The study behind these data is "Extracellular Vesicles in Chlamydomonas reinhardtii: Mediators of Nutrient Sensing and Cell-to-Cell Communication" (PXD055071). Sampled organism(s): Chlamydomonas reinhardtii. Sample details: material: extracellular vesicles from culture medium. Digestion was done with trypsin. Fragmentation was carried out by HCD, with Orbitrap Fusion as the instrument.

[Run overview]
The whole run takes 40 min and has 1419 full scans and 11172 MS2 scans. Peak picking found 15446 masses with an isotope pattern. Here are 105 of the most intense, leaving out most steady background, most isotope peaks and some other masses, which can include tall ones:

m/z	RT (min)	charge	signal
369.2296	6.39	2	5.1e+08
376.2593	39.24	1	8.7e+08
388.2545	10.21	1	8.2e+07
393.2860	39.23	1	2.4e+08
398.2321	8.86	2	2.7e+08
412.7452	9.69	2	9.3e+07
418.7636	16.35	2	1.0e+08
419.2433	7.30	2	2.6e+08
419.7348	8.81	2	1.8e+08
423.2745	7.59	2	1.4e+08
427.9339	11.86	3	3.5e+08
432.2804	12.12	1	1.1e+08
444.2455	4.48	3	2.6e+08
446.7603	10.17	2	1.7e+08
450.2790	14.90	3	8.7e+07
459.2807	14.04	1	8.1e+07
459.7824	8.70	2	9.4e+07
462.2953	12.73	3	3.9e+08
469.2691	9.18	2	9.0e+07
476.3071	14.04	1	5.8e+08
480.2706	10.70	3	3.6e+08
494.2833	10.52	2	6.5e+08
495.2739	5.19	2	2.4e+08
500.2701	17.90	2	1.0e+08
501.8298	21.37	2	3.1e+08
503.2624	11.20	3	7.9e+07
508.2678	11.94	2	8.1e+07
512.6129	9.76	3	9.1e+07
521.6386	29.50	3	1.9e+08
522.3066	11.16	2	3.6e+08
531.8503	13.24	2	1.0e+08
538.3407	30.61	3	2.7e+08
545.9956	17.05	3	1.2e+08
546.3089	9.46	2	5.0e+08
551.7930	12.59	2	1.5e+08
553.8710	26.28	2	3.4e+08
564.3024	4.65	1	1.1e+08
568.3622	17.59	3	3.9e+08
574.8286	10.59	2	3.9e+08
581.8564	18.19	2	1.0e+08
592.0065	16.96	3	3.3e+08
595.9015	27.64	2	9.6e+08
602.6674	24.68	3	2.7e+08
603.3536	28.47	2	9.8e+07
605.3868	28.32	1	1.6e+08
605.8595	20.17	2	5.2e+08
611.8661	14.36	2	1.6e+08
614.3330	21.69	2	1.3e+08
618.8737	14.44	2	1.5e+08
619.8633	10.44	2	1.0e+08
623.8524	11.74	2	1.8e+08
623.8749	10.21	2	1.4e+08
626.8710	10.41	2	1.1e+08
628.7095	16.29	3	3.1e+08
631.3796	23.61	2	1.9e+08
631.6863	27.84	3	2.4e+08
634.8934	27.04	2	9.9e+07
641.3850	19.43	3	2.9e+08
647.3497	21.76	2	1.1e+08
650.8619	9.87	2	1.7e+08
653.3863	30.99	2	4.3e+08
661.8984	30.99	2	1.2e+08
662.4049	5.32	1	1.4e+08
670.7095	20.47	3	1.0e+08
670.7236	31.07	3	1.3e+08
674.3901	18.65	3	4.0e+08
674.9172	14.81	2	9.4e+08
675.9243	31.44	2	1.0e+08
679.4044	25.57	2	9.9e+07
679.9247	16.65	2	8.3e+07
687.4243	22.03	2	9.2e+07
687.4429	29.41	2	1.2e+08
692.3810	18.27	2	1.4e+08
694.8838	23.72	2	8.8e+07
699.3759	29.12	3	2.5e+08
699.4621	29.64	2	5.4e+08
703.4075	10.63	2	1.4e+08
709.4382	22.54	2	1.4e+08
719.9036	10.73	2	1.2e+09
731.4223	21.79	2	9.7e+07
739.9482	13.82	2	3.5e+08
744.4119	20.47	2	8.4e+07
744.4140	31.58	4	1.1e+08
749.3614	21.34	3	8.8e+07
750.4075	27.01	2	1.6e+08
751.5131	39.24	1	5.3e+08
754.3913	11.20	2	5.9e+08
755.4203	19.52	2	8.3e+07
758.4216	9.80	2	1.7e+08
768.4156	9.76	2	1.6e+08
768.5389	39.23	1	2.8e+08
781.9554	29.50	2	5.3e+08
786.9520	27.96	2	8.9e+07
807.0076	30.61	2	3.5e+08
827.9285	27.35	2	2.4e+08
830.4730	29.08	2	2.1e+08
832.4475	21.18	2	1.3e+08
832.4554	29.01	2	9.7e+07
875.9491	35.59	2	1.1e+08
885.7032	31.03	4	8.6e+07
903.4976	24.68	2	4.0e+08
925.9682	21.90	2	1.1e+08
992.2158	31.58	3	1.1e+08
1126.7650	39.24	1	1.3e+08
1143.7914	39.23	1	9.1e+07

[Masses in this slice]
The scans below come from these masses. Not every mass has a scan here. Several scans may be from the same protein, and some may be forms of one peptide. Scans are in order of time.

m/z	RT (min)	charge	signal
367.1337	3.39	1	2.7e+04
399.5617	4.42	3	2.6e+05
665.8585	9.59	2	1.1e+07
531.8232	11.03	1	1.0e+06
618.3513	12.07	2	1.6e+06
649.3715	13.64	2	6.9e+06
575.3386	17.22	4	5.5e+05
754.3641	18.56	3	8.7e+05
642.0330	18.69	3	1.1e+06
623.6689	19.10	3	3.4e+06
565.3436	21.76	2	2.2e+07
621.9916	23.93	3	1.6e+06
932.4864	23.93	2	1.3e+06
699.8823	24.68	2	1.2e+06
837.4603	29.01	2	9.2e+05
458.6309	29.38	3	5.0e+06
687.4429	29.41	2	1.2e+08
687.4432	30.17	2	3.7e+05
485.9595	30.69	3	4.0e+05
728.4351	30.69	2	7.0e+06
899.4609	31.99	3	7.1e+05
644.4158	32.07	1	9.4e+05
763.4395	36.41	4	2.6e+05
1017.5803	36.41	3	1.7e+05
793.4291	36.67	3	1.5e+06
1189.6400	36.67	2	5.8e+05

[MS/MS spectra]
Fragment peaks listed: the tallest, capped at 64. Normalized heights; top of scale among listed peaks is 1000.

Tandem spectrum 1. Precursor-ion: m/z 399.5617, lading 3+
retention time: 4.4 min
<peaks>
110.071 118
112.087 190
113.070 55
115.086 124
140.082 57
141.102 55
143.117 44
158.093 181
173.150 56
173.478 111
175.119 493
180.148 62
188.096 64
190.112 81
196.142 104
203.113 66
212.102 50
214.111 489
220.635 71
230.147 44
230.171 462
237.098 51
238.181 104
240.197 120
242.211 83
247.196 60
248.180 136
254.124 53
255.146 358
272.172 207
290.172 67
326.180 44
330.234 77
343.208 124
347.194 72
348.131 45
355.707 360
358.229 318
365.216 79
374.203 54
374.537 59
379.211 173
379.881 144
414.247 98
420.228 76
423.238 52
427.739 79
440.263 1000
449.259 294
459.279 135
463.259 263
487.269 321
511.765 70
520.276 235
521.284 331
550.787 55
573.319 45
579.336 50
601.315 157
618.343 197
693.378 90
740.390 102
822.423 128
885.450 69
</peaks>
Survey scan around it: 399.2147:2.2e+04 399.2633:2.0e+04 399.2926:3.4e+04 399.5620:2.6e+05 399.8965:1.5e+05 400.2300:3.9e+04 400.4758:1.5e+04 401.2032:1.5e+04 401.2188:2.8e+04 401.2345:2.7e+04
Proposed peptide: unassigned

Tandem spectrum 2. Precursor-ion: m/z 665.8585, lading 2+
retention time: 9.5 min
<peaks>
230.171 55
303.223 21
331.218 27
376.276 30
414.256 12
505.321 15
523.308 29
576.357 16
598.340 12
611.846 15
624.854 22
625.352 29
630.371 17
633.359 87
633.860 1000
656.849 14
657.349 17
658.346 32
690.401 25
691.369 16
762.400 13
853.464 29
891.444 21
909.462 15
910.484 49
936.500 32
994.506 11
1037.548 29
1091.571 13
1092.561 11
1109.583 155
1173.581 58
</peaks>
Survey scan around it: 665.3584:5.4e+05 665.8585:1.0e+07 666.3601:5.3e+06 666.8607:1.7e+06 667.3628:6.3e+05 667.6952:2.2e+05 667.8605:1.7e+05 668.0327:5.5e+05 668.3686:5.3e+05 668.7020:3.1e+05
Proposed peptide: (tmt)-TM(ox)YNAEK(tmt)
Conf.: 0.90
From: Uncharacterized protein (CHLRE_05g234637v5, A8JE07)
Annotation: 633.860 -> precursor-CH4SO(2+), 230.171 -> tag ion, 936.500 -> y6-CH4SO, 376.276 -> y1, 853.464 -> y5, 331.218 -> b1, 690.401 -> y4, 891.444 -> b6-CH4SO, 303.223 -> a1, 657.349 -> precursor-NH3(2+), 576.357 -> y3, 505.321 -> y2, 656.849 -> precursor-H2O(2+), 762.400 -> b5-CH4SO, 414.256 -> b2-CH4SO

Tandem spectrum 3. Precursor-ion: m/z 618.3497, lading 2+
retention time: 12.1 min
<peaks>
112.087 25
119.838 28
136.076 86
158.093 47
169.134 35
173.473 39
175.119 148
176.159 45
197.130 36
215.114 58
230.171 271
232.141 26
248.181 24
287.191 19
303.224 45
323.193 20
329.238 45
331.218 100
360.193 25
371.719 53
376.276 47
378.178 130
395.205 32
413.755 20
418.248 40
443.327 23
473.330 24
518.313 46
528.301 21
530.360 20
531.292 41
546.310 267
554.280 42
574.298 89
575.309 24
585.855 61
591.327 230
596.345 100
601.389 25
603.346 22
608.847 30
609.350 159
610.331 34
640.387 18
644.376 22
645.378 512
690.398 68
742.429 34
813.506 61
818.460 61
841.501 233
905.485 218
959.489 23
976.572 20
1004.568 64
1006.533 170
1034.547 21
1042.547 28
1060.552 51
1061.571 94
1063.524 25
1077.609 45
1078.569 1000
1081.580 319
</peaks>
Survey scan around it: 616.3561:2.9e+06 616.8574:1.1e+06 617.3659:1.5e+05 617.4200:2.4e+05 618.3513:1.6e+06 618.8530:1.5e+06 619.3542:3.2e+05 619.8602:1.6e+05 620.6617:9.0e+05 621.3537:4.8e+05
Proposed peptide: (tmt)-TSQVPVYGR
Conf.: 0.99
From: Large ribosomal subunit protein uL5 (RPL11, P50881)
Annotation: 645.378 -> b4, 230.171 -> tag ion, 546.310 -> b3, 841.501 -> b6, 591.327 -> y5, 905.485 -> y8, 609.350 -> precursor-H2O(2+), 175.119 -> y1, 378.178 -> y3-NH3, 331.218 -> b1, 574.298 -> y5-NH3, 136.076 -> immonium Y, 690.398 -> y6, 1004.568 -> b7, 813.506 -> a6, 818.460 -> y7, 215.114 -> y2-NH3, 158.093 -> y1-NH3, 518.313 -> a3, 303.224 -> a1, 418.248 -> b2, 197.130 -> int. VP, 169.134 -> int. VP-CO, 742.429 -> b5, 395.205 -> y3, 232.141 -> y2, 360.193 -> int. PVY, 112.087 -> immonium R-NH3, 528.301 -> b3-H2O, 976.572 -> a7

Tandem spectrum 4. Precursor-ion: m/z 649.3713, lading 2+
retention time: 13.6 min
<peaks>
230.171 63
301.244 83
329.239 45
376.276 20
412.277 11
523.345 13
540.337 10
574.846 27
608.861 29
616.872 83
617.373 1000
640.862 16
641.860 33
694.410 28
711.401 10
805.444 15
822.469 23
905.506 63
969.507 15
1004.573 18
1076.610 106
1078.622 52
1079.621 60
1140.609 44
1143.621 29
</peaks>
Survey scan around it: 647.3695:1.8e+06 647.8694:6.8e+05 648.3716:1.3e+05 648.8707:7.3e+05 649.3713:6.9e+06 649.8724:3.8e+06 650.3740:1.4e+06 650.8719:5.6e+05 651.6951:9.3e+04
Proposed peptide: (tmt)-VM(ox)QGNFK(tmt)
Conf.: 0.90
From: 60S ribosomal protein L18a (CHLRE_01g047750v5, A8HN50)
Annotation: 617.373 -> precursor-CH4SO(2+), 301.244 -> a1, 230.171 -> tag ion, 905.506 -> y6-CH4SO, 329.239 -> b1, 694.410 -> y4, 822.469 -> y5, 376.276 -> y1, 640.862 -> precursor-NH3(2+), 805.444 -> y5-NH3, 969.507 -> y6, 523.345 -> y2, 412.277 -> b2-CH4SO, 540.337 -> b3-CH4SO, 711.401 -> b5-CH4SO

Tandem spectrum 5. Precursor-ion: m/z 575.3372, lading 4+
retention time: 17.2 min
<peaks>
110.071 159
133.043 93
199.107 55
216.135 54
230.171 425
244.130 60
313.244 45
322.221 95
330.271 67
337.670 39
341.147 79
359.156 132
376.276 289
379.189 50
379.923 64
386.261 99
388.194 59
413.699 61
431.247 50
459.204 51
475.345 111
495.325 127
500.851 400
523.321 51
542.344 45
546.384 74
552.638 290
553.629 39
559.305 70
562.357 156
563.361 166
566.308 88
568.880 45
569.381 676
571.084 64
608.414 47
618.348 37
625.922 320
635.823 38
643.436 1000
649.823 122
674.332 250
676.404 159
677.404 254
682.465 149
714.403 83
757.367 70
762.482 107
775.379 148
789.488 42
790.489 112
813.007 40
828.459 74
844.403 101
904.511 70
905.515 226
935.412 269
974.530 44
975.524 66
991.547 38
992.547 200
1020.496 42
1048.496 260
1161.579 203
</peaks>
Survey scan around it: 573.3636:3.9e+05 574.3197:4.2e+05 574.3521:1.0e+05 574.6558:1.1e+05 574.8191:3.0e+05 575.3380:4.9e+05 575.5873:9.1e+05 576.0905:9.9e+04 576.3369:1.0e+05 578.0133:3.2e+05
Proposed peptide: (tmt)-SNQDTC(cam)LIHK(tmt)PAVK(tmt)
Conf.: 0.99
From: DNA-directed RNA polymerase subunit beta C-terminal section (rpoB2, Q8HTL7)
Annotation: 643.436 -> y4, 569.381 -> y6(2+), 230.171 -> tag ion, 500.851 -> y5(2+), 625.922 -> y7(2+), 552.638 -> b10(3+), 376.276 -> y1, 935.412 -> b6, 1048.496 -> b7, 674.332 -> b4, 1161.579 -> b8, 110.071 -> immonium H, 682.465 -> y8(2+), 775.379 -> b5, 495.325 -> int. HK(tmt), 649.823 -> b9(2+), 475.345 -> y2, 762.482 -> y9(2+), 322.221 -> y4(2+), 133.043 -> immonium C(cam), 828.459 -> b10(2+), 546.384 -> y3, 559.305 -> b3, 757.367 -> b5-H2O, 571.084 -> precursor-NH3(4+), 379.923 -> y6(3+), 431.247 -> b2, 608.414 -> int. IHK(tmt), 542.344 -> y10(3+), 1020.496 -> a7, 813.007 -> y10(2+)

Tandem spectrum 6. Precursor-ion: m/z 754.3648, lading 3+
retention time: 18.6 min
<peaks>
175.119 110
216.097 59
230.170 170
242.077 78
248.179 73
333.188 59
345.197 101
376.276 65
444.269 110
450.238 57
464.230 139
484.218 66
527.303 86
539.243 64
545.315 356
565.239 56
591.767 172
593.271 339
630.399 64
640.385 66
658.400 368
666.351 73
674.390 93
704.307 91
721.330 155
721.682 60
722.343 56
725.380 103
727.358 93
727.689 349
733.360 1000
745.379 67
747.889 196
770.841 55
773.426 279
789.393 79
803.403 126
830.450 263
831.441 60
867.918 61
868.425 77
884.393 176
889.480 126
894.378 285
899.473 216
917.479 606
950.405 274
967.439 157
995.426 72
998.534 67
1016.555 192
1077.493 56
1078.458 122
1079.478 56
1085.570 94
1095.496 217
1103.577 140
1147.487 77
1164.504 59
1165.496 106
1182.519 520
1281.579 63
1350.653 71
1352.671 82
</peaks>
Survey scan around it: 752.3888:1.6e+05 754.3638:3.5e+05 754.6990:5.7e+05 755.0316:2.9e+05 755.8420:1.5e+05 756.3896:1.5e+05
Proposed peptide: (tmt)-DVTLNGSVSQM(ox)YQEMASR
Conf.: 0.99
From: 60S ribosomal protein L18a (CHLRE_01g047750v5, A8HN50)
Annotation: 1182.519 -> y10-CH4SO, 658.400 -> b4, 545.315 -> b3, 593.271 -> y5, 1095.496 -> y9-CH4SO, 899.473 -> b7-NH3, 884.393 -> y7, 230.170 -> tag ion, 721.330 -> y6, 464.230 -> y4, 444.269 -> b2, 175.119 -> y1, 345.197 -> b1, 1085.570 -> b9-NH3, 704.307 -> y6-NH3, 527.303 -> b3-H2O, 998.534 -> b8-NH3, 640.385 -> b4-H2O, 630.399 -> a4, 333.188 -> y3

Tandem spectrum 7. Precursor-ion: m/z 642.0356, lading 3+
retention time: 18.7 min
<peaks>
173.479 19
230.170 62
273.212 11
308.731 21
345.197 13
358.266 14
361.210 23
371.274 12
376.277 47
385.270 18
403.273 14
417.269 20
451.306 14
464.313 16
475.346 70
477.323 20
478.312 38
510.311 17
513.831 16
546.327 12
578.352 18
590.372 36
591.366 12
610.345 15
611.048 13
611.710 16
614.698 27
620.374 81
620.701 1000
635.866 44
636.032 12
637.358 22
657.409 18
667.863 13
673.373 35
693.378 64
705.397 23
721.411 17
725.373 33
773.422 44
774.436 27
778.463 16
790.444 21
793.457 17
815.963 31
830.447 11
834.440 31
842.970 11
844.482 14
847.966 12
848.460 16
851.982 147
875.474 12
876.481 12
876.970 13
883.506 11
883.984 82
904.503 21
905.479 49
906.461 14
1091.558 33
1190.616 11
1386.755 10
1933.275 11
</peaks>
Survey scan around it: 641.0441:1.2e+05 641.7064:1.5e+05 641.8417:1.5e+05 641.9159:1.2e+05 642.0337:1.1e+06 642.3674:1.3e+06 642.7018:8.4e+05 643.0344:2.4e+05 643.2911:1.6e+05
Proposed peptide: (tmt)-M(ox)K(tmt)VWAEDDVK(tmt)
Conf.: 0.99
From: 60S ribosomal protein L18a (CHLRE_01g047750v5, A8HN50)
Annotation: 620.701 -> precursor-CH4SO(3+), 475.346 -> y2, 230.170 -> tag ion, 905.479 -> y6, 376.277 -> y1, 590.372 -> y3, 725.373 -> b8(2+), 1091.558 -> y7, 834.440 -> y5, 774.436 -> y9(2+), 705.397 -> y4, 417.269 -> b3(2+), 510.311 -> b4(2+), 610.345 -> b6(2+), 358.266 -> y1-H2O, 667.863 -> b7(2+), 636.032 -> precursor-H2O(3+), 1190.616 -> y8

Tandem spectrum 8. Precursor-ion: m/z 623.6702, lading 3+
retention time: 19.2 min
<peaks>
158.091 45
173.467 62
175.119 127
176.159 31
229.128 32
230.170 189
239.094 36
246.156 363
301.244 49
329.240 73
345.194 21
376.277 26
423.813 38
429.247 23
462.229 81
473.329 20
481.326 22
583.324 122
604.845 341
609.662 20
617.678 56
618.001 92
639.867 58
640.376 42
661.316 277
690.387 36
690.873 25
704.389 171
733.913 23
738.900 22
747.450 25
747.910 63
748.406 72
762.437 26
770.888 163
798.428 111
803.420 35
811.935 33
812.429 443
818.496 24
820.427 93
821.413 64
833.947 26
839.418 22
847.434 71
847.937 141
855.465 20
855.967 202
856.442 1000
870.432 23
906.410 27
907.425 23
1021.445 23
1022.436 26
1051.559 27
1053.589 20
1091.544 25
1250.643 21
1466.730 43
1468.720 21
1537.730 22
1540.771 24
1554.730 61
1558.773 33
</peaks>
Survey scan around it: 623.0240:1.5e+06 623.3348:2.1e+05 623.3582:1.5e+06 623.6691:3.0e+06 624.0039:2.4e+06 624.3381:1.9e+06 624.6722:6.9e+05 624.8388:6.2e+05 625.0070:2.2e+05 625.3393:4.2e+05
Proposed peptide: (tmt)-VC(cam)GDFK(tmt)LESEAR
Conf.: 0.99
From: Pherophorin domain-containing protein (CHLRE_05g238687v5, A0A2K3DT09)
Annotation: 812.429 -> b10(2+), 246.156 -> y2, 604.845 -> y8(2+), 661.316 -> b4, 230.170 -> tag ion, 704.389 -> b8(2+), 770.888 -> y11(2+), 847.937 -> b11(2+), 175.119 -> y1, 583.324 -> b6(2+), 618.001 -> precursor-NH3(3+), 462.229 -> y4, 329.240 -> b1, 748.406 -> b9(2+)+i, 747.910 -> b9(2+), 639.867 -> b7(2+), 617.678 -> precursor-H2O(3+), 301.244 -> a1, 158.091 -> y1-NH3, 803.420 -> b10-H2O(2+), 229.128 -> y2-NH3, 690.873 -> y10(2+), 1540.771 -> y11, 839.418 -> b11-NH3(2+), 738.900 -> b9-H2O(2+)

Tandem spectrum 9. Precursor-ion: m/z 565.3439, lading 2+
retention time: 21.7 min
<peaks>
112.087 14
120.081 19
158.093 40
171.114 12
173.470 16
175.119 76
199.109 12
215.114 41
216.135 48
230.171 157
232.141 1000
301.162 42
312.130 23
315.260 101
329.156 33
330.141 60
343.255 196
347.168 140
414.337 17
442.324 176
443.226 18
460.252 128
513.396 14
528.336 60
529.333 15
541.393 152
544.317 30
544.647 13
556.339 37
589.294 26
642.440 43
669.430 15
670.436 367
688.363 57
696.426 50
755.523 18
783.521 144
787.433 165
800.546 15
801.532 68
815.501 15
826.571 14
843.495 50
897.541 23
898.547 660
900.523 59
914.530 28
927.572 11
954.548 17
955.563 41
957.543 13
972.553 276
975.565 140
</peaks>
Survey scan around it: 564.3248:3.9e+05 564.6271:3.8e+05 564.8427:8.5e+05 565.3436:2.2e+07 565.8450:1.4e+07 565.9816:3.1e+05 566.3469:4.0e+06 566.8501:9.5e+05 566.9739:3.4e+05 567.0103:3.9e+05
Proposed peptide: (tmt)-IVVELN(deam)GR
Conf.: 0.99
From: Uncharacterized protein (CHLRE_05g234637v5, A8JE07)
Annotation: 232.141 -> y2, 898.547 -> b6, 670.436 -> b4, 343.255 -> b1, 442.324 -> b2, 787.433 -> y7, 230.171 -> tag ion, 541.393 -> b3, 783.521 -> b5, 347.168 -> y3, 460.252 -> y4, 315.260 -> a1, 175.119 -> y1, 330.141 -> y3-NH3, 688.363 -> y6, 642.440 -> a4, 955.563 -> b7, 215.114 -> y2-NH3, 158.093 -> y1-NH3, 556.339 -> precursor-H2O(2+), 329.156 -> y3-H2O, 589.294 -> y5, 443.226 -> y4-NH3, 755.523 -> a5, 513.396 -> a3, 112.087 -> immonium R-NH3, 927.572 -> a7

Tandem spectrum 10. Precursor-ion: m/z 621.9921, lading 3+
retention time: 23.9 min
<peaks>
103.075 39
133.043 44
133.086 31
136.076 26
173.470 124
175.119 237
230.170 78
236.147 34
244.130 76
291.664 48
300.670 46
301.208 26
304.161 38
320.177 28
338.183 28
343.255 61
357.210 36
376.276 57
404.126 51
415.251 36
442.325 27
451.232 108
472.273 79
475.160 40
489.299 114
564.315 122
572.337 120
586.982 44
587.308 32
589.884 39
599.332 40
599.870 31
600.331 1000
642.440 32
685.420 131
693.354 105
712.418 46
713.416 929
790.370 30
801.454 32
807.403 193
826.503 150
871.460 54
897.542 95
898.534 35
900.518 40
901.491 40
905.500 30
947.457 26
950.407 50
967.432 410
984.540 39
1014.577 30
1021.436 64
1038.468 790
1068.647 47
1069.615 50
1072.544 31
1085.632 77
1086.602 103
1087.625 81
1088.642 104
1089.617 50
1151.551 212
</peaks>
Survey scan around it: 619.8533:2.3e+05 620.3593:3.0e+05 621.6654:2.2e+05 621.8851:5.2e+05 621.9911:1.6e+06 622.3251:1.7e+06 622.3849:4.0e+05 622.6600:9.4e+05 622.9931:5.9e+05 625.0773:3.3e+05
Proposed peptide: (tmt)-ANGQIIAC(cam)NEIFER
Conf.: 0.99
From: 60S ribosomal protein L18a (CHLRE_01g047750v5, A8HN50)
Annotation: 600.331 -> b4, 713.416 -> b5, 1038.468 -> y8, 967.432 -> y7, 175.119 -> y1, 1151.551 -> y9, 807.403 -> y6, 826.503 -> b6, 685.420 -> a5, 564.315 -> y4, 572.337 -> a4, 451.232 -> y3, 693.354 -> y5, 897.542 -> b7, 472.273 -> b3, 230.170 -> tag ion, 1021.436 -> y8-NH3, 404.126 -> int. C(cam)NE, 950.407 -> y7-NH3, 133.043 -> immonium C(cam), 475.160 -> int. AC(cam)NE, 304.161 -> y2, 415.251 -> b2, 790.370 -> y6-NH3, 301.208 -> b1

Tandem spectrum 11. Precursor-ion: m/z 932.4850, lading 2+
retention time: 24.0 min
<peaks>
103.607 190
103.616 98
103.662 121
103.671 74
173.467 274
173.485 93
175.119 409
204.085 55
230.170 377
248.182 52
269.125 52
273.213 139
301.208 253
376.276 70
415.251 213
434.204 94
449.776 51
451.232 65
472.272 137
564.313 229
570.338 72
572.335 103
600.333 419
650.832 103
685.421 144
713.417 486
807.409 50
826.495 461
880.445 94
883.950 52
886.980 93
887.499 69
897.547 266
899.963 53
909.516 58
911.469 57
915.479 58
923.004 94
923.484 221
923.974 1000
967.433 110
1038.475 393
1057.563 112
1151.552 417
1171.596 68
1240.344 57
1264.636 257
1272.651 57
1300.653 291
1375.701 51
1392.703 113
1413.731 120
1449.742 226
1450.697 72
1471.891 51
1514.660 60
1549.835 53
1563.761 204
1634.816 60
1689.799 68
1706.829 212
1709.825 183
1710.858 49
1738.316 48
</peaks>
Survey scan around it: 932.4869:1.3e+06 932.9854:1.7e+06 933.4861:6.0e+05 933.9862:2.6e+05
Same neutral mass as scan 10, at another charge and at about the same time. Shared peaks include that scan's b7, y1, y3, y4, y6, y7, y8 and y9.
Proposed peptide: (tmt)-ANGQIIAC(cam)NEIFER
Conf.: 0.99
From: 60S ribosomal protein L18a (CHLRE_01g047750v5, A8HN50)
Annotation: 923.974 -> precursor-NH3(2+), 713.417 -> b5, 826.495 -> b6, 600.333 -> b4, 1151.552 -> y9, 175.119 -> y1, 1038.475 -> y8, 230.170 -> tag ion, 1300.653 -> b10, 897.547 -> b7, 1264.636 -> y10, 301.208 -> b1, 564.313 -> y4, 1449.742 -> y12, 923.484 -> precursor-H2O(2+), 415.251 -> b2, 1563.761 -> y13, 685.421 -> a5, 273.213 -> a1, 472.272 -> b3, 1413.731 -> b11, 1392.703 -> y11, 1057.563 -> b8, 967.433 -> y7, 572.335 -> a4, 434.204 -> y3-NH3, 1171.596 -> b9, 451.232 -> y3, 1272.651 -> a10, 807.409 -> y6

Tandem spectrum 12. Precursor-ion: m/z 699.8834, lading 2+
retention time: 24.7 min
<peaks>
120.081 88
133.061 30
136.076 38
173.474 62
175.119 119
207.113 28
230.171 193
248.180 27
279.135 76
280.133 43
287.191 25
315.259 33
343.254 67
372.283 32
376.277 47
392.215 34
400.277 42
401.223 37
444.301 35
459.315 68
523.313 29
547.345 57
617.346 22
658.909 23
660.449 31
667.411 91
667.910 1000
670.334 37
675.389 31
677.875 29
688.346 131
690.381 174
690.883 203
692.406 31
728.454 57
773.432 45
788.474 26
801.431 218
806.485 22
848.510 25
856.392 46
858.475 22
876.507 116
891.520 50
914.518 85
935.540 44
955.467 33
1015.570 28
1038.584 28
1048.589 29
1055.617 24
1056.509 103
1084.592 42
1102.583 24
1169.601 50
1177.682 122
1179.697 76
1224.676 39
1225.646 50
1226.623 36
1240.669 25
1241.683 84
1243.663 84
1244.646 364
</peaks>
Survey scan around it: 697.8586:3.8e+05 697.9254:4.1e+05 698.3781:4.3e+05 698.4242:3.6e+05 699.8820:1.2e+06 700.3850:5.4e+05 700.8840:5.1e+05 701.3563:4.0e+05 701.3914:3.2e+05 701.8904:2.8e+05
Proposed peptide: (tmt)-LTVGQYFGER
Conf.: 0.99
From: cGMP-dependent protein kinase (CHLRE_03g199050v5, A0A2K3DZH4)
Annotation: 690.883 -> precursor-H2O(2+), 230.171 -> tag ion, 175.119 -> y1, 1056.509 -> y9, 120.081 -> immonium F, 343.254 -> b1, 728.454 -> b5, 891.520 -> b6, 856.392 -> y7, 136.076 -> immonium Y, 444.301 -> b2, 315.259 -> a1, 955.467 -> y8, 1038.584 -> b7

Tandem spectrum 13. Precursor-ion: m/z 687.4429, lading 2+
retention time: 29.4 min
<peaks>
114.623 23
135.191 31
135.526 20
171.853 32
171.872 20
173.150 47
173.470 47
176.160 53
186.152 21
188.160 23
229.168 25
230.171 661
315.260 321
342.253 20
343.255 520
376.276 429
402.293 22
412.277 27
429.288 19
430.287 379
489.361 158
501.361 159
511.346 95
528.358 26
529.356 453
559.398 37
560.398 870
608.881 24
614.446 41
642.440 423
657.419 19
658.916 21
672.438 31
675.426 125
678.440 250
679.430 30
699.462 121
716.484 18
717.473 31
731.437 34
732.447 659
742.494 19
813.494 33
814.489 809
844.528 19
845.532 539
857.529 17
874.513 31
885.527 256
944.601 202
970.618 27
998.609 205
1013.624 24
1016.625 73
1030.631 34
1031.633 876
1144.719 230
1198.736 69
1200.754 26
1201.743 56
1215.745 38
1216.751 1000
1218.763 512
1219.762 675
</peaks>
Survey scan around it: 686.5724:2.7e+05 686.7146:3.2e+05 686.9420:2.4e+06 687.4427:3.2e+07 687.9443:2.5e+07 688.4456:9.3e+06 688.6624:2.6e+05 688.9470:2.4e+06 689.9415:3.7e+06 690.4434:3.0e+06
Proposed peptide: (tmt)-ISVLGDALK(tmt)
Conf.: 0.99
From: Uncharacterized protein (CHLRE_05g234637v5, A8JE07)
Annotation: 1031.633 -> y8, 560.398 -> y3, 814.489 -> b6, 230.171 -> tag ion, 732.447 -> y5, 845.532 -> y6, 343.255 -> b1, 529.356 -> b3, 376.276 -> y1, 642.440 -> b4, 430.287 -> b2, 315.260 -> a1, 885.527 -> b7, 678.440 -> precursor-H2O(2+), 998.609 -> b8, 944.601 -> y7, 501.361 -> a3, 489.361 -> y2, 675.426 -> y4, 699.462 -> b5, 511.346 -> b3-H2O, 614.446 -> a4, 970.618 -> a8, 412.277 -> b2-H2O, 1013.624 -> y8-H2O, 402.293 -> a2, 657.419 -> y4-H2O, 857.529 -> a7

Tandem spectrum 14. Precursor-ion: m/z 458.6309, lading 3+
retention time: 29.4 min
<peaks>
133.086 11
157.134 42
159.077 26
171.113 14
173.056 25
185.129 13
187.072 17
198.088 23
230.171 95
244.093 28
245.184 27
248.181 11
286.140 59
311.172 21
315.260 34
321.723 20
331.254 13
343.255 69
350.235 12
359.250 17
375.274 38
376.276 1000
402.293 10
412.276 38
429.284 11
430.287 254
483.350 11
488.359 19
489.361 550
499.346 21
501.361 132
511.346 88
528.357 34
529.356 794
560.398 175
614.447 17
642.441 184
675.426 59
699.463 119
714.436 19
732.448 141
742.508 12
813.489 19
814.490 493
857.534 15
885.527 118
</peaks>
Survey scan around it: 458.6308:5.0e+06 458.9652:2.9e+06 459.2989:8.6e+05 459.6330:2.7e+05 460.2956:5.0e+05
The same neutral mass as scan 13, at another charge and at about the same time. The peaks in common include that scan's b5, b6, b7, y1, y2, y3, y4 and y5.
Proposed peptide: (tmt)-ISVLGDALK(tmt)
Conf.: 0.99
From: Uncharacterized protein (CHLRE_05g234637v5, A8JE07)
Annotation: 376.276 -> y1, 529.356 -> b3, 489.361 -> y2, 814.490 -> b6, 430.287 -> b2, 642.441 -> b4, 560.398 -> y3, 732.448 -> y5, 501.361 -> a3, 699.463 -> b5, 885.527 -> b7, 230.171 -> tag ion, 511.346 -> b3-H2O, 343.255 -> b1, 286.140 -> int. LGD, 675.426 -> y4, 157.134 -> int. AL-CO, 412.276 -> b2-H2O, 315.260 -> a1, 244.093 -> int. GDA, 245.184 -> y2(2+), 159.077 -> int. DA-CO, 173.056 -> int. GD, 714.436 -> y5-H2O, 614.447 -> a4, 187.072 -> int. DA, 359.250 -> y1-NH3, 857.534 -> a7, 171.113 -> int. LG, 185.129 -> int. AL, 402.293 -> a2

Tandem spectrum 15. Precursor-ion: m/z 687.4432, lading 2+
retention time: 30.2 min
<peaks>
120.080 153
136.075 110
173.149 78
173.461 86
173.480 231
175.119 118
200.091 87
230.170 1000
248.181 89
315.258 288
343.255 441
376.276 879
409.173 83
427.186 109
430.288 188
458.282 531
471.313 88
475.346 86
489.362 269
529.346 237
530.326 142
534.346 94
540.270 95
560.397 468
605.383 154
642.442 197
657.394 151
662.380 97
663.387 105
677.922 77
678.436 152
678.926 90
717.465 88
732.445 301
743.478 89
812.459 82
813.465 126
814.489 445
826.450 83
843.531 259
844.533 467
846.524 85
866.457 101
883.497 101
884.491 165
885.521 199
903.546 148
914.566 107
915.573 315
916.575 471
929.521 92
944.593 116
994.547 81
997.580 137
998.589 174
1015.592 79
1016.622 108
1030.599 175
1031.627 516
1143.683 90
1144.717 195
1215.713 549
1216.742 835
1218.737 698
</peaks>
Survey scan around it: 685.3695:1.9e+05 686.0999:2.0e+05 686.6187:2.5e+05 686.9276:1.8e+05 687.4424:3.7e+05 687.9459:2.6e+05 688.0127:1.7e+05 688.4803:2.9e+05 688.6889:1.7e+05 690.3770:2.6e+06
The same precursor as scan 13. Shared peaks include scan 13's b7, b8, y1, y2, y3, y5, y7 and y8.
Proposed peptide: (tmt)-ISVLGDALK(tmt)
Conf.: 0.99
From: Uncharacterized protein (CHLRE_05g234637v5, A8JE07)
Annotation: 230.170 -> tag ion, 376.276 -> y1, 1031.627 -> y8, 560.397 -> y3, 814.489 -> b6, 343.255 -> b1, 732.445 -> y5, 315.258 -> a1, 489.362 -> y2, 529.346 -> b3, 885.521 -> b7, 642.442 -> b4, 430.288 -> b2, 998.589 -> b8, 678.436 -> precursor-H2O(2+), 944.593 -> y7, 678.926 -> precursor-NH3(2+)

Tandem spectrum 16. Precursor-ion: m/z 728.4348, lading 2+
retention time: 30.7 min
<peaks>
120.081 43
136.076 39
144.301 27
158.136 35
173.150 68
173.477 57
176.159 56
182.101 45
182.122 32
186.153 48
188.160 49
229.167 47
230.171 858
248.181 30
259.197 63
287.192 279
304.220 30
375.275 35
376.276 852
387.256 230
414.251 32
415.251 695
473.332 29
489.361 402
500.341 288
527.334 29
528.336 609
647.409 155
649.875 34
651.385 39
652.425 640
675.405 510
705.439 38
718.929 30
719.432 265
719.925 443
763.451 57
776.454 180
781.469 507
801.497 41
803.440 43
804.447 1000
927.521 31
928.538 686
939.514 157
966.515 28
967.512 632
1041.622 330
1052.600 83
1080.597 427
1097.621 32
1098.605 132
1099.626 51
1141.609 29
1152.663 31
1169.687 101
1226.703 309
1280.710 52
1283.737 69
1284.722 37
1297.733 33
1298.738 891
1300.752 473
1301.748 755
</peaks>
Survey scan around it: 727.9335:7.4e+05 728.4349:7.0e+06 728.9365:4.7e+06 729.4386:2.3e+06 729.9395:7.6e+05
Proposed peptide: (tmt)-GQLFEYLK(tmt)
Conf.: 0.99
From: Nop domain-containing protein (CHLRE_10g441400v5, A0A2K3DAI9)
Annotation: 804.447 -> b5, 230.171 -> tag ion, 376.276 -> y1, 415.251 -> b2, 928.538 -> y5, 652.425 -> y3, 967.512 -> b6, 528.336 -> b3, 675.405 -> b4, 781.469 -> y4, 719.925 -> precursor-NH3(2+), 1080.597 -> b7, 489.361 -> y2, 1041.622 -> y6, 500.341 -> a3, 287.192 -> b1, 719.432 -> precursor-H2O(2+), 387.256 -> a2, 776.454 -> a5, 939.514 -> a6, 647.409 -> a4, 1169.687 -> y7, 1052.600 -> a7, 259.197 -> a1, 763.451 -> y4-H2O, 120.081 -> immonium F, 136.076 -> immonium Y, 1152.663 -> y7-NH3

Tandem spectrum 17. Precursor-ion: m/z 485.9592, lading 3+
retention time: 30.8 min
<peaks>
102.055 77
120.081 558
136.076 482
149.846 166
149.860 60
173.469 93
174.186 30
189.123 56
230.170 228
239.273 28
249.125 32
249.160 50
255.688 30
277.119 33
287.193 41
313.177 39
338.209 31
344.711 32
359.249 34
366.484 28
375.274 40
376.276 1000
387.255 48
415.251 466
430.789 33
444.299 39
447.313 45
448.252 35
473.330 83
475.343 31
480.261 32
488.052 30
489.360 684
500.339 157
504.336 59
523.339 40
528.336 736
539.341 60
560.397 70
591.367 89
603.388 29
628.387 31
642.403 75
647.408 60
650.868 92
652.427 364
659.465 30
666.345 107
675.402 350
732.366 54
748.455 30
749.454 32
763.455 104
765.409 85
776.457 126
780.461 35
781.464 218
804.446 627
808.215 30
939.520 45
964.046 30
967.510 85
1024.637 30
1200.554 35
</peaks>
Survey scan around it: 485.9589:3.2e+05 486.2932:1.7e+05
The same neutral mass as scan 16, at another charge and at about the same time. The peaks in common include scan 16's b3, b4, b5, b6, y1, y2, y3 and y4.
Proposed peptide: (tmt)-GQLFEYLK(tmt)
Conf.: 0.99
From: Nop domain-containing protein (CHLRE_10g441400v5, A0A2K3DAI9)
Annotation: 376.276 -> y1, 528.336 -> b3, 489.360 -> y2, 804.446 -> b5, 120.081 -> immonium F, 136.076 -> immonium Y, 415.251 -> b2, 652.427 -> y3, 675.402 -> b4, 230.170 -> tag ion, 781.464 -> y4, 500.339 -> a3, 776.457 -> a5, 763.455 -> y4-H2O, 967.510 -> b6, 102.055 -> immonium E, 647.408 -> a4, 387.255 -> a2, 939.520 -> a6, 287.193 -> b1, 359.249 -> y1-NH3, 277.119 -> int. FE, 249.125 -> int. FE-CO

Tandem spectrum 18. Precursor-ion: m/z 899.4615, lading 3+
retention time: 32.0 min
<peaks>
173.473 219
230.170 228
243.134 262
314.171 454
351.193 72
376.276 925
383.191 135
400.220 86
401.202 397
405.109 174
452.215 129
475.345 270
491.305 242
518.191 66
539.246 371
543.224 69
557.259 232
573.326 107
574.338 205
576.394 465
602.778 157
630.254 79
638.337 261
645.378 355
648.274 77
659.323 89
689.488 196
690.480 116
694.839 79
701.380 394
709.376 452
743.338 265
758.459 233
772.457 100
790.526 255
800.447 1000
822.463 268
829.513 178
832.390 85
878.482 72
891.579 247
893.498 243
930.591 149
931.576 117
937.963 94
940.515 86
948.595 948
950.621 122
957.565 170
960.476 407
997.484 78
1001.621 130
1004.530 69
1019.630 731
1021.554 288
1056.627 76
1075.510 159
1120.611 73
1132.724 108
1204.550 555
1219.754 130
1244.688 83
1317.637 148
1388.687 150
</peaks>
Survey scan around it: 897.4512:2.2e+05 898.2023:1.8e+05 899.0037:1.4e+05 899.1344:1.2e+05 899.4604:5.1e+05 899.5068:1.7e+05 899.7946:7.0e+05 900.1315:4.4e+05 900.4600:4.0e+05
Proposed peptide: (tmt)-TNQQVC(cam)N(deam)ELASTVQALAM(ox)DK(tmt)
Conf.: 0.99
From: Pherophorin domain-containing protein (CHLRE_05g238687v5, A0A2K3DT09)
Annotation: 800.447 -> b5, 376.276 -> y1, 1204.550 -> b8, 314.171 -> int. ELA, 709.376 -> y4, 960.476 -> b6, 401.202 -> int. ELAS, 701.380 -> b4, 645.378 -> y4-CH4SO, 1021.554 -> y7, 822.463 -> y5, 638.337 -> y3, 893.498 -> y6, 491.305 -> y2, 758.459 -> y5-CH4SO, 230.170 -> tag ion, 574.338 -> y3-CH4SO, 405.109 -> int. C(cam)N(deam)E, 957.565 -> y7-CH4SO, 1075.510 -> b7, 1388.687 -> b10, 1317.637 -> b9, 573.326 -> b3, 772.457 -> a5, 400.220 -> int. TVQA, 1056.627 -> y8-CH4SO, 1004.530 -> y7-NH3, 518.191 -> int. C(cam)N(deam)EL

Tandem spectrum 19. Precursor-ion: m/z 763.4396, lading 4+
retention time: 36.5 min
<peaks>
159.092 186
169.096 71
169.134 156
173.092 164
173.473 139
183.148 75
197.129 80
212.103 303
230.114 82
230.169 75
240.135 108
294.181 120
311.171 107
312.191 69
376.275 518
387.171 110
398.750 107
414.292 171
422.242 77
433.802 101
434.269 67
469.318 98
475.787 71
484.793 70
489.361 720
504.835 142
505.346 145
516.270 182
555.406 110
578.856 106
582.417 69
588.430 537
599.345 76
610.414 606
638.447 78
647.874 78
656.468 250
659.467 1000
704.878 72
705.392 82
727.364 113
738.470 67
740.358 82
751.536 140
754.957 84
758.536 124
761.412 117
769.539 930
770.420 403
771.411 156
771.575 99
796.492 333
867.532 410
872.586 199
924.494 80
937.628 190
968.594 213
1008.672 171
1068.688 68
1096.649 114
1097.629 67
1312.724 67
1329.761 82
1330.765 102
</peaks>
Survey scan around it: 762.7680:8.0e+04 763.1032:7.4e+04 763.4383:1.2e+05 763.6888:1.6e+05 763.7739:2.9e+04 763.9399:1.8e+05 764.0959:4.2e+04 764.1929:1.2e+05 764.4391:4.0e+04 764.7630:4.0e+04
Proposed peptide: (tmt)-IAPVWATQTDNLIDASGPVNVAVLK(tmt)
Conf.: 0.99
From: Pherophorin domain-containing protein (CHLRE_05g238687v5, A0A2K3DT09)
Annotation: 659.467 -> y4, 489.361 -> y2, 610.414 -> b4, 588.430 -> y3, 376.275 -> y1, 867.532 -> b6, 796.492 -> b5, 212.103 -> int. TQ-H2O, 872.586 -> y6, 159.092 -> immonium W, 414.292 -> b2, 173.092 -> int. AT, 169.134 -> int. PV-CO, 758.536 -> y5, 1096.649 -> b8, 311.171 -> int. PVN, 230.114 -> int. TQ, 197.129 -> int. PV, 230.169 -> tag ion, 169.096 -> int. AP, 582.417 -> a4, 1068.688 -> y8, 1312.724 -> b10

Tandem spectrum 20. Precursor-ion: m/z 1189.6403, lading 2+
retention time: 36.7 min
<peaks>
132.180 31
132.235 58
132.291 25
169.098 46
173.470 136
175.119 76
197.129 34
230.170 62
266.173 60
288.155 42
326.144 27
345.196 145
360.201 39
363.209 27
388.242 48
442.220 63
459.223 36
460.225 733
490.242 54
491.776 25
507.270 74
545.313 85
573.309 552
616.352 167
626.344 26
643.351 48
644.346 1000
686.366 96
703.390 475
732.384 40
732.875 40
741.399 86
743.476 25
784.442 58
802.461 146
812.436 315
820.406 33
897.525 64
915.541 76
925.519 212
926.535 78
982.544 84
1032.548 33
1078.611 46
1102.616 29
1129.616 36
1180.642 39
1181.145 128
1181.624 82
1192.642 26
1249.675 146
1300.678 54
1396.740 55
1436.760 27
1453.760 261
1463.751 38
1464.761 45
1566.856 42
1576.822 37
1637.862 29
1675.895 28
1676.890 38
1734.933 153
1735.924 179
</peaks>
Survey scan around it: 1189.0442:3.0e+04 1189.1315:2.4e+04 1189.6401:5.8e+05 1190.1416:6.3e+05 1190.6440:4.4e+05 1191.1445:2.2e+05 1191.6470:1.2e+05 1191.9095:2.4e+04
Proposed peptide: (tmt)-DDLAPAIGFGNYIVPVFGQR
Conf.: 0.99
From: Pherophorin domain-containing protein (CHLRE_05g238687v5, A0A2K3DT09)
Annotation: 644.346 -> b4, 460.225 -> b2, 573.309 -> b3, 703.390 -> y6, 812.436 -> b6, 1453.760 -> y13, 925.519 -> b7, 1735.924 -> y16+i, 616.352 -> a4, 1734.933 -> y16, 802.461 -> y7, 1249.675 -> y11, 345.196 -> b1, 686.366 -> y6-NH3, 741.399 -> b5, 545.313 -> a3, 982.544 -> b8, 175.119 -> y1, 915.541 -> y8, 507.270 -> y4, 897.525 -> a7, 230.170 -> tag ion, 784.442 -> a6, 1396.740 -> y12, 490.242 -> y4-NH3, 1300.678 -> b11, 169.098 -> int. AP, 1078.611 -> y9, 1464.761 -> b12+i, 1566.856 -> y14, 360.201 -> y3, 1180.642 -> precursor-H2O(2+), 1676.890 -> b14+i, 1463.751 -> b12, 1576.822 -> b13, 1129.616 -> b9, 197.129 -> int. VP, 1675.895 -> b14, 1192.642 -> y10

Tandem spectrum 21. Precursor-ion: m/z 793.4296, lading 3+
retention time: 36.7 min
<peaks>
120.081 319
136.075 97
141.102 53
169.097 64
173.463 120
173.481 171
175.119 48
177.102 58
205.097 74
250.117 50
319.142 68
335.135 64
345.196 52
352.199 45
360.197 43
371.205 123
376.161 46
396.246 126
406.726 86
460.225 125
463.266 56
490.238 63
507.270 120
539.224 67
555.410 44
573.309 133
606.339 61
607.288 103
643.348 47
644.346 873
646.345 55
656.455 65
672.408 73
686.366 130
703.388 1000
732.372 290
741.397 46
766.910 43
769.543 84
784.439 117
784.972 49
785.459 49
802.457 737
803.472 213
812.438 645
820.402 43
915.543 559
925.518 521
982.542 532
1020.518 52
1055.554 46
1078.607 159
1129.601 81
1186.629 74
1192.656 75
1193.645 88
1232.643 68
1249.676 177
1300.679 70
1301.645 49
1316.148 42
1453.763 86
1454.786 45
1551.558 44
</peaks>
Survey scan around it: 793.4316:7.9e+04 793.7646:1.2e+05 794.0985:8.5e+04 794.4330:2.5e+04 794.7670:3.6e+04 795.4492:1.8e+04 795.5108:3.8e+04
The same neutral mass as scan 20, in a different charge state and at about the same time. Shared peaks include scan 20's y4, y6, y7, y8, y9, y10, y11 and y13.
Proposed peptide: (tmt)-DDLAPAIGFGNYIVPVFGQR
Conf.: 0.99
From: Pherophorin domain-containing protein (CHLRE_05g238687v5, A0A2K3DT09)
Annotation: 703.388 -> y6, 644.346 -> b4, 802.457 -> y7, 812.438 -> b6, 915.543 -> y8, 982.542 -> b8, 925.518 -> b7, 120.081 -> immonium F, 1249.676 -> y11, 1078.607 -> y9, 573.309 -> b3, 686.366 -> y6-NH3, 460.225 -> b2, 507.270 -> y4, 784.439 -> a6, 136.075 -> immonium Y, 1453.763 -> y13, 1129.601 -> b9, 1192.656 -> y10, 1186.629 -> b10, 205.097 -> int. GF, 1300.679 -> b11, 1232.643 -> y11-NH3, 319.142 -> int. FGN, 169.097 -> int. AP, 335.135 -> int. GNY, 490.238 -> y4-NH3, 606.339 -> y5, 177.102 -> int. GF-CO, 141.102 -> int. AP-CO, 345.196 -> b1, 175.119 -> y1, 376.161 -> int. GFGN, 741.397 -> b5, 352.199 -> y6(2+), 360.197 -> y3

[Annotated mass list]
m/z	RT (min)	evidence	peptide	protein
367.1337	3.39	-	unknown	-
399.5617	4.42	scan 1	unknown	-
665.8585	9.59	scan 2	(tmt)-TM(ox)YNAEK(tmt)	Uncharacterized protein (A8JE07)
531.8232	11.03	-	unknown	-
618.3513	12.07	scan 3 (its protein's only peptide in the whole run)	(tmt)-TSQVPVYGR	RPL11 (rests on one peptide)
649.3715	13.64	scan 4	(tmt)-VM(ox)QGNFK(tmt)	60S ribosomal protein L18a (A8HN50)
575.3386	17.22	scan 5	(tmt)-SNQDTC(cam)LIHK(tmt)PAVK(tmt)	rpoB2
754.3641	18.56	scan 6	(tmt)-DVTLNGSVSQM(ox)YQEMASR	60S ribosomal protein L18a (A8HN50)
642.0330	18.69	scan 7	(tmt)-M(ox)K(tmt)VWAEDDVK(tmt)	60S ribosomal protein L18a (A8HN50)
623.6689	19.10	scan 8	(tmt)-VC(cam)GDFK(tmt)LESEAR	Pherophorin domain-containing protein (A0A2K3DT09)
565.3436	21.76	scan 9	(tmt)-IVVELN(deam)GR	Uncharacterized protein (A8JE07)
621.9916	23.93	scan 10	(tmt)-ANGQIIAC(cam)NEIFER	60S ribosomal protein L18a (A8HN50)
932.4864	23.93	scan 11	(tmt)-ANGQIIAC(cam)NEIFER	60S ribosomal protein L18a (A8HN50)
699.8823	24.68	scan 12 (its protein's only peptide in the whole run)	(tmt)-LTVGQYFGER	cGMP-dependent protein kinase (A0A2K3DZH4) (rests on one peptide)
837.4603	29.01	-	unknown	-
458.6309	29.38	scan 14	(tmt)-ISVLGDALK(tmt)	Uncharacterized protein (A8JE07)
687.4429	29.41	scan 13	(tmt)-ISVLGDALK(tmt)	Uncharacterized protein (A8JE07)
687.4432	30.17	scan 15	(tmt)-ISVLGDALK(tmt)	Uncharacterized protein (A8JE07)
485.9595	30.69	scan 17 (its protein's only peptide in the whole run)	(tmt)-GQLFEYLK(tmt)	Nop domain-containing protein (A0A2K3DAI9) (rests on one peptide)
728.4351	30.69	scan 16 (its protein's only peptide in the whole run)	(tmt)-GQLFEYLK(tmt)	Nop domain-containing protein (A0A2K3DAI9) (rests on one peptide)
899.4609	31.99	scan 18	(tmt)-TNQQVC(cam)N(deam)ELASTVQALAM(ox)DK(tmt)	Pherophorin domain-containing protein (A0A2K3DT09)
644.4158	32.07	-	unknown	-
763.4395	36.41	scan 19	(tmt)-IAPVWATQTDNLIDASGPVNVAVLK(tmt)	Pherophorin domain-containing protein (A0A2K3DT09)
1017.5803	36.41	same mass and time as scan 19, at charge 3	(tmt)-IAPVWATQTDNLIDASGPVNVAVLK(tmt)	Pherophorin domain-containing protein (A0A2K3DT09)
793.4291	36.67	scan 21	(tmt)-DDLAPAIGFGNYIVPVFGQR	Pherophorin domain-containing protein (A0A2K3DT09)
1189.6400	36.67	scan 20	(tmt)-DDLAPAIGFGNYIVPVFGQR	Pherophorin domain-containing protein (A0A2K3DT09)

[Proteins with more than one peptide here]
- Scans 2, 9, 13, 14 and 15: 3 peptides of Uncharacterized protein (CHLRE_05g234637v5, A8JE07). These scans cover residues 4-19 and 61-68 of its 130 residues.
- Scans 4, 6, 7, 10 and 11: 4 peptides of 60S ribosomal protein L18a (CHLRE_01g047750v5, A8HN50). These scans cover residues 2-8, 32-41, 59-72 and 101-118 of its 182 residues.
- Scans 8, 18, 19, 20 and 21: 4 peptides of Pherophorin domain-containing protein (CHLRE_05g238687v5, A0A2K3DT09). These scans cover residues 472-491, 519-530, 544-563 and 678-702 of its 768 residues.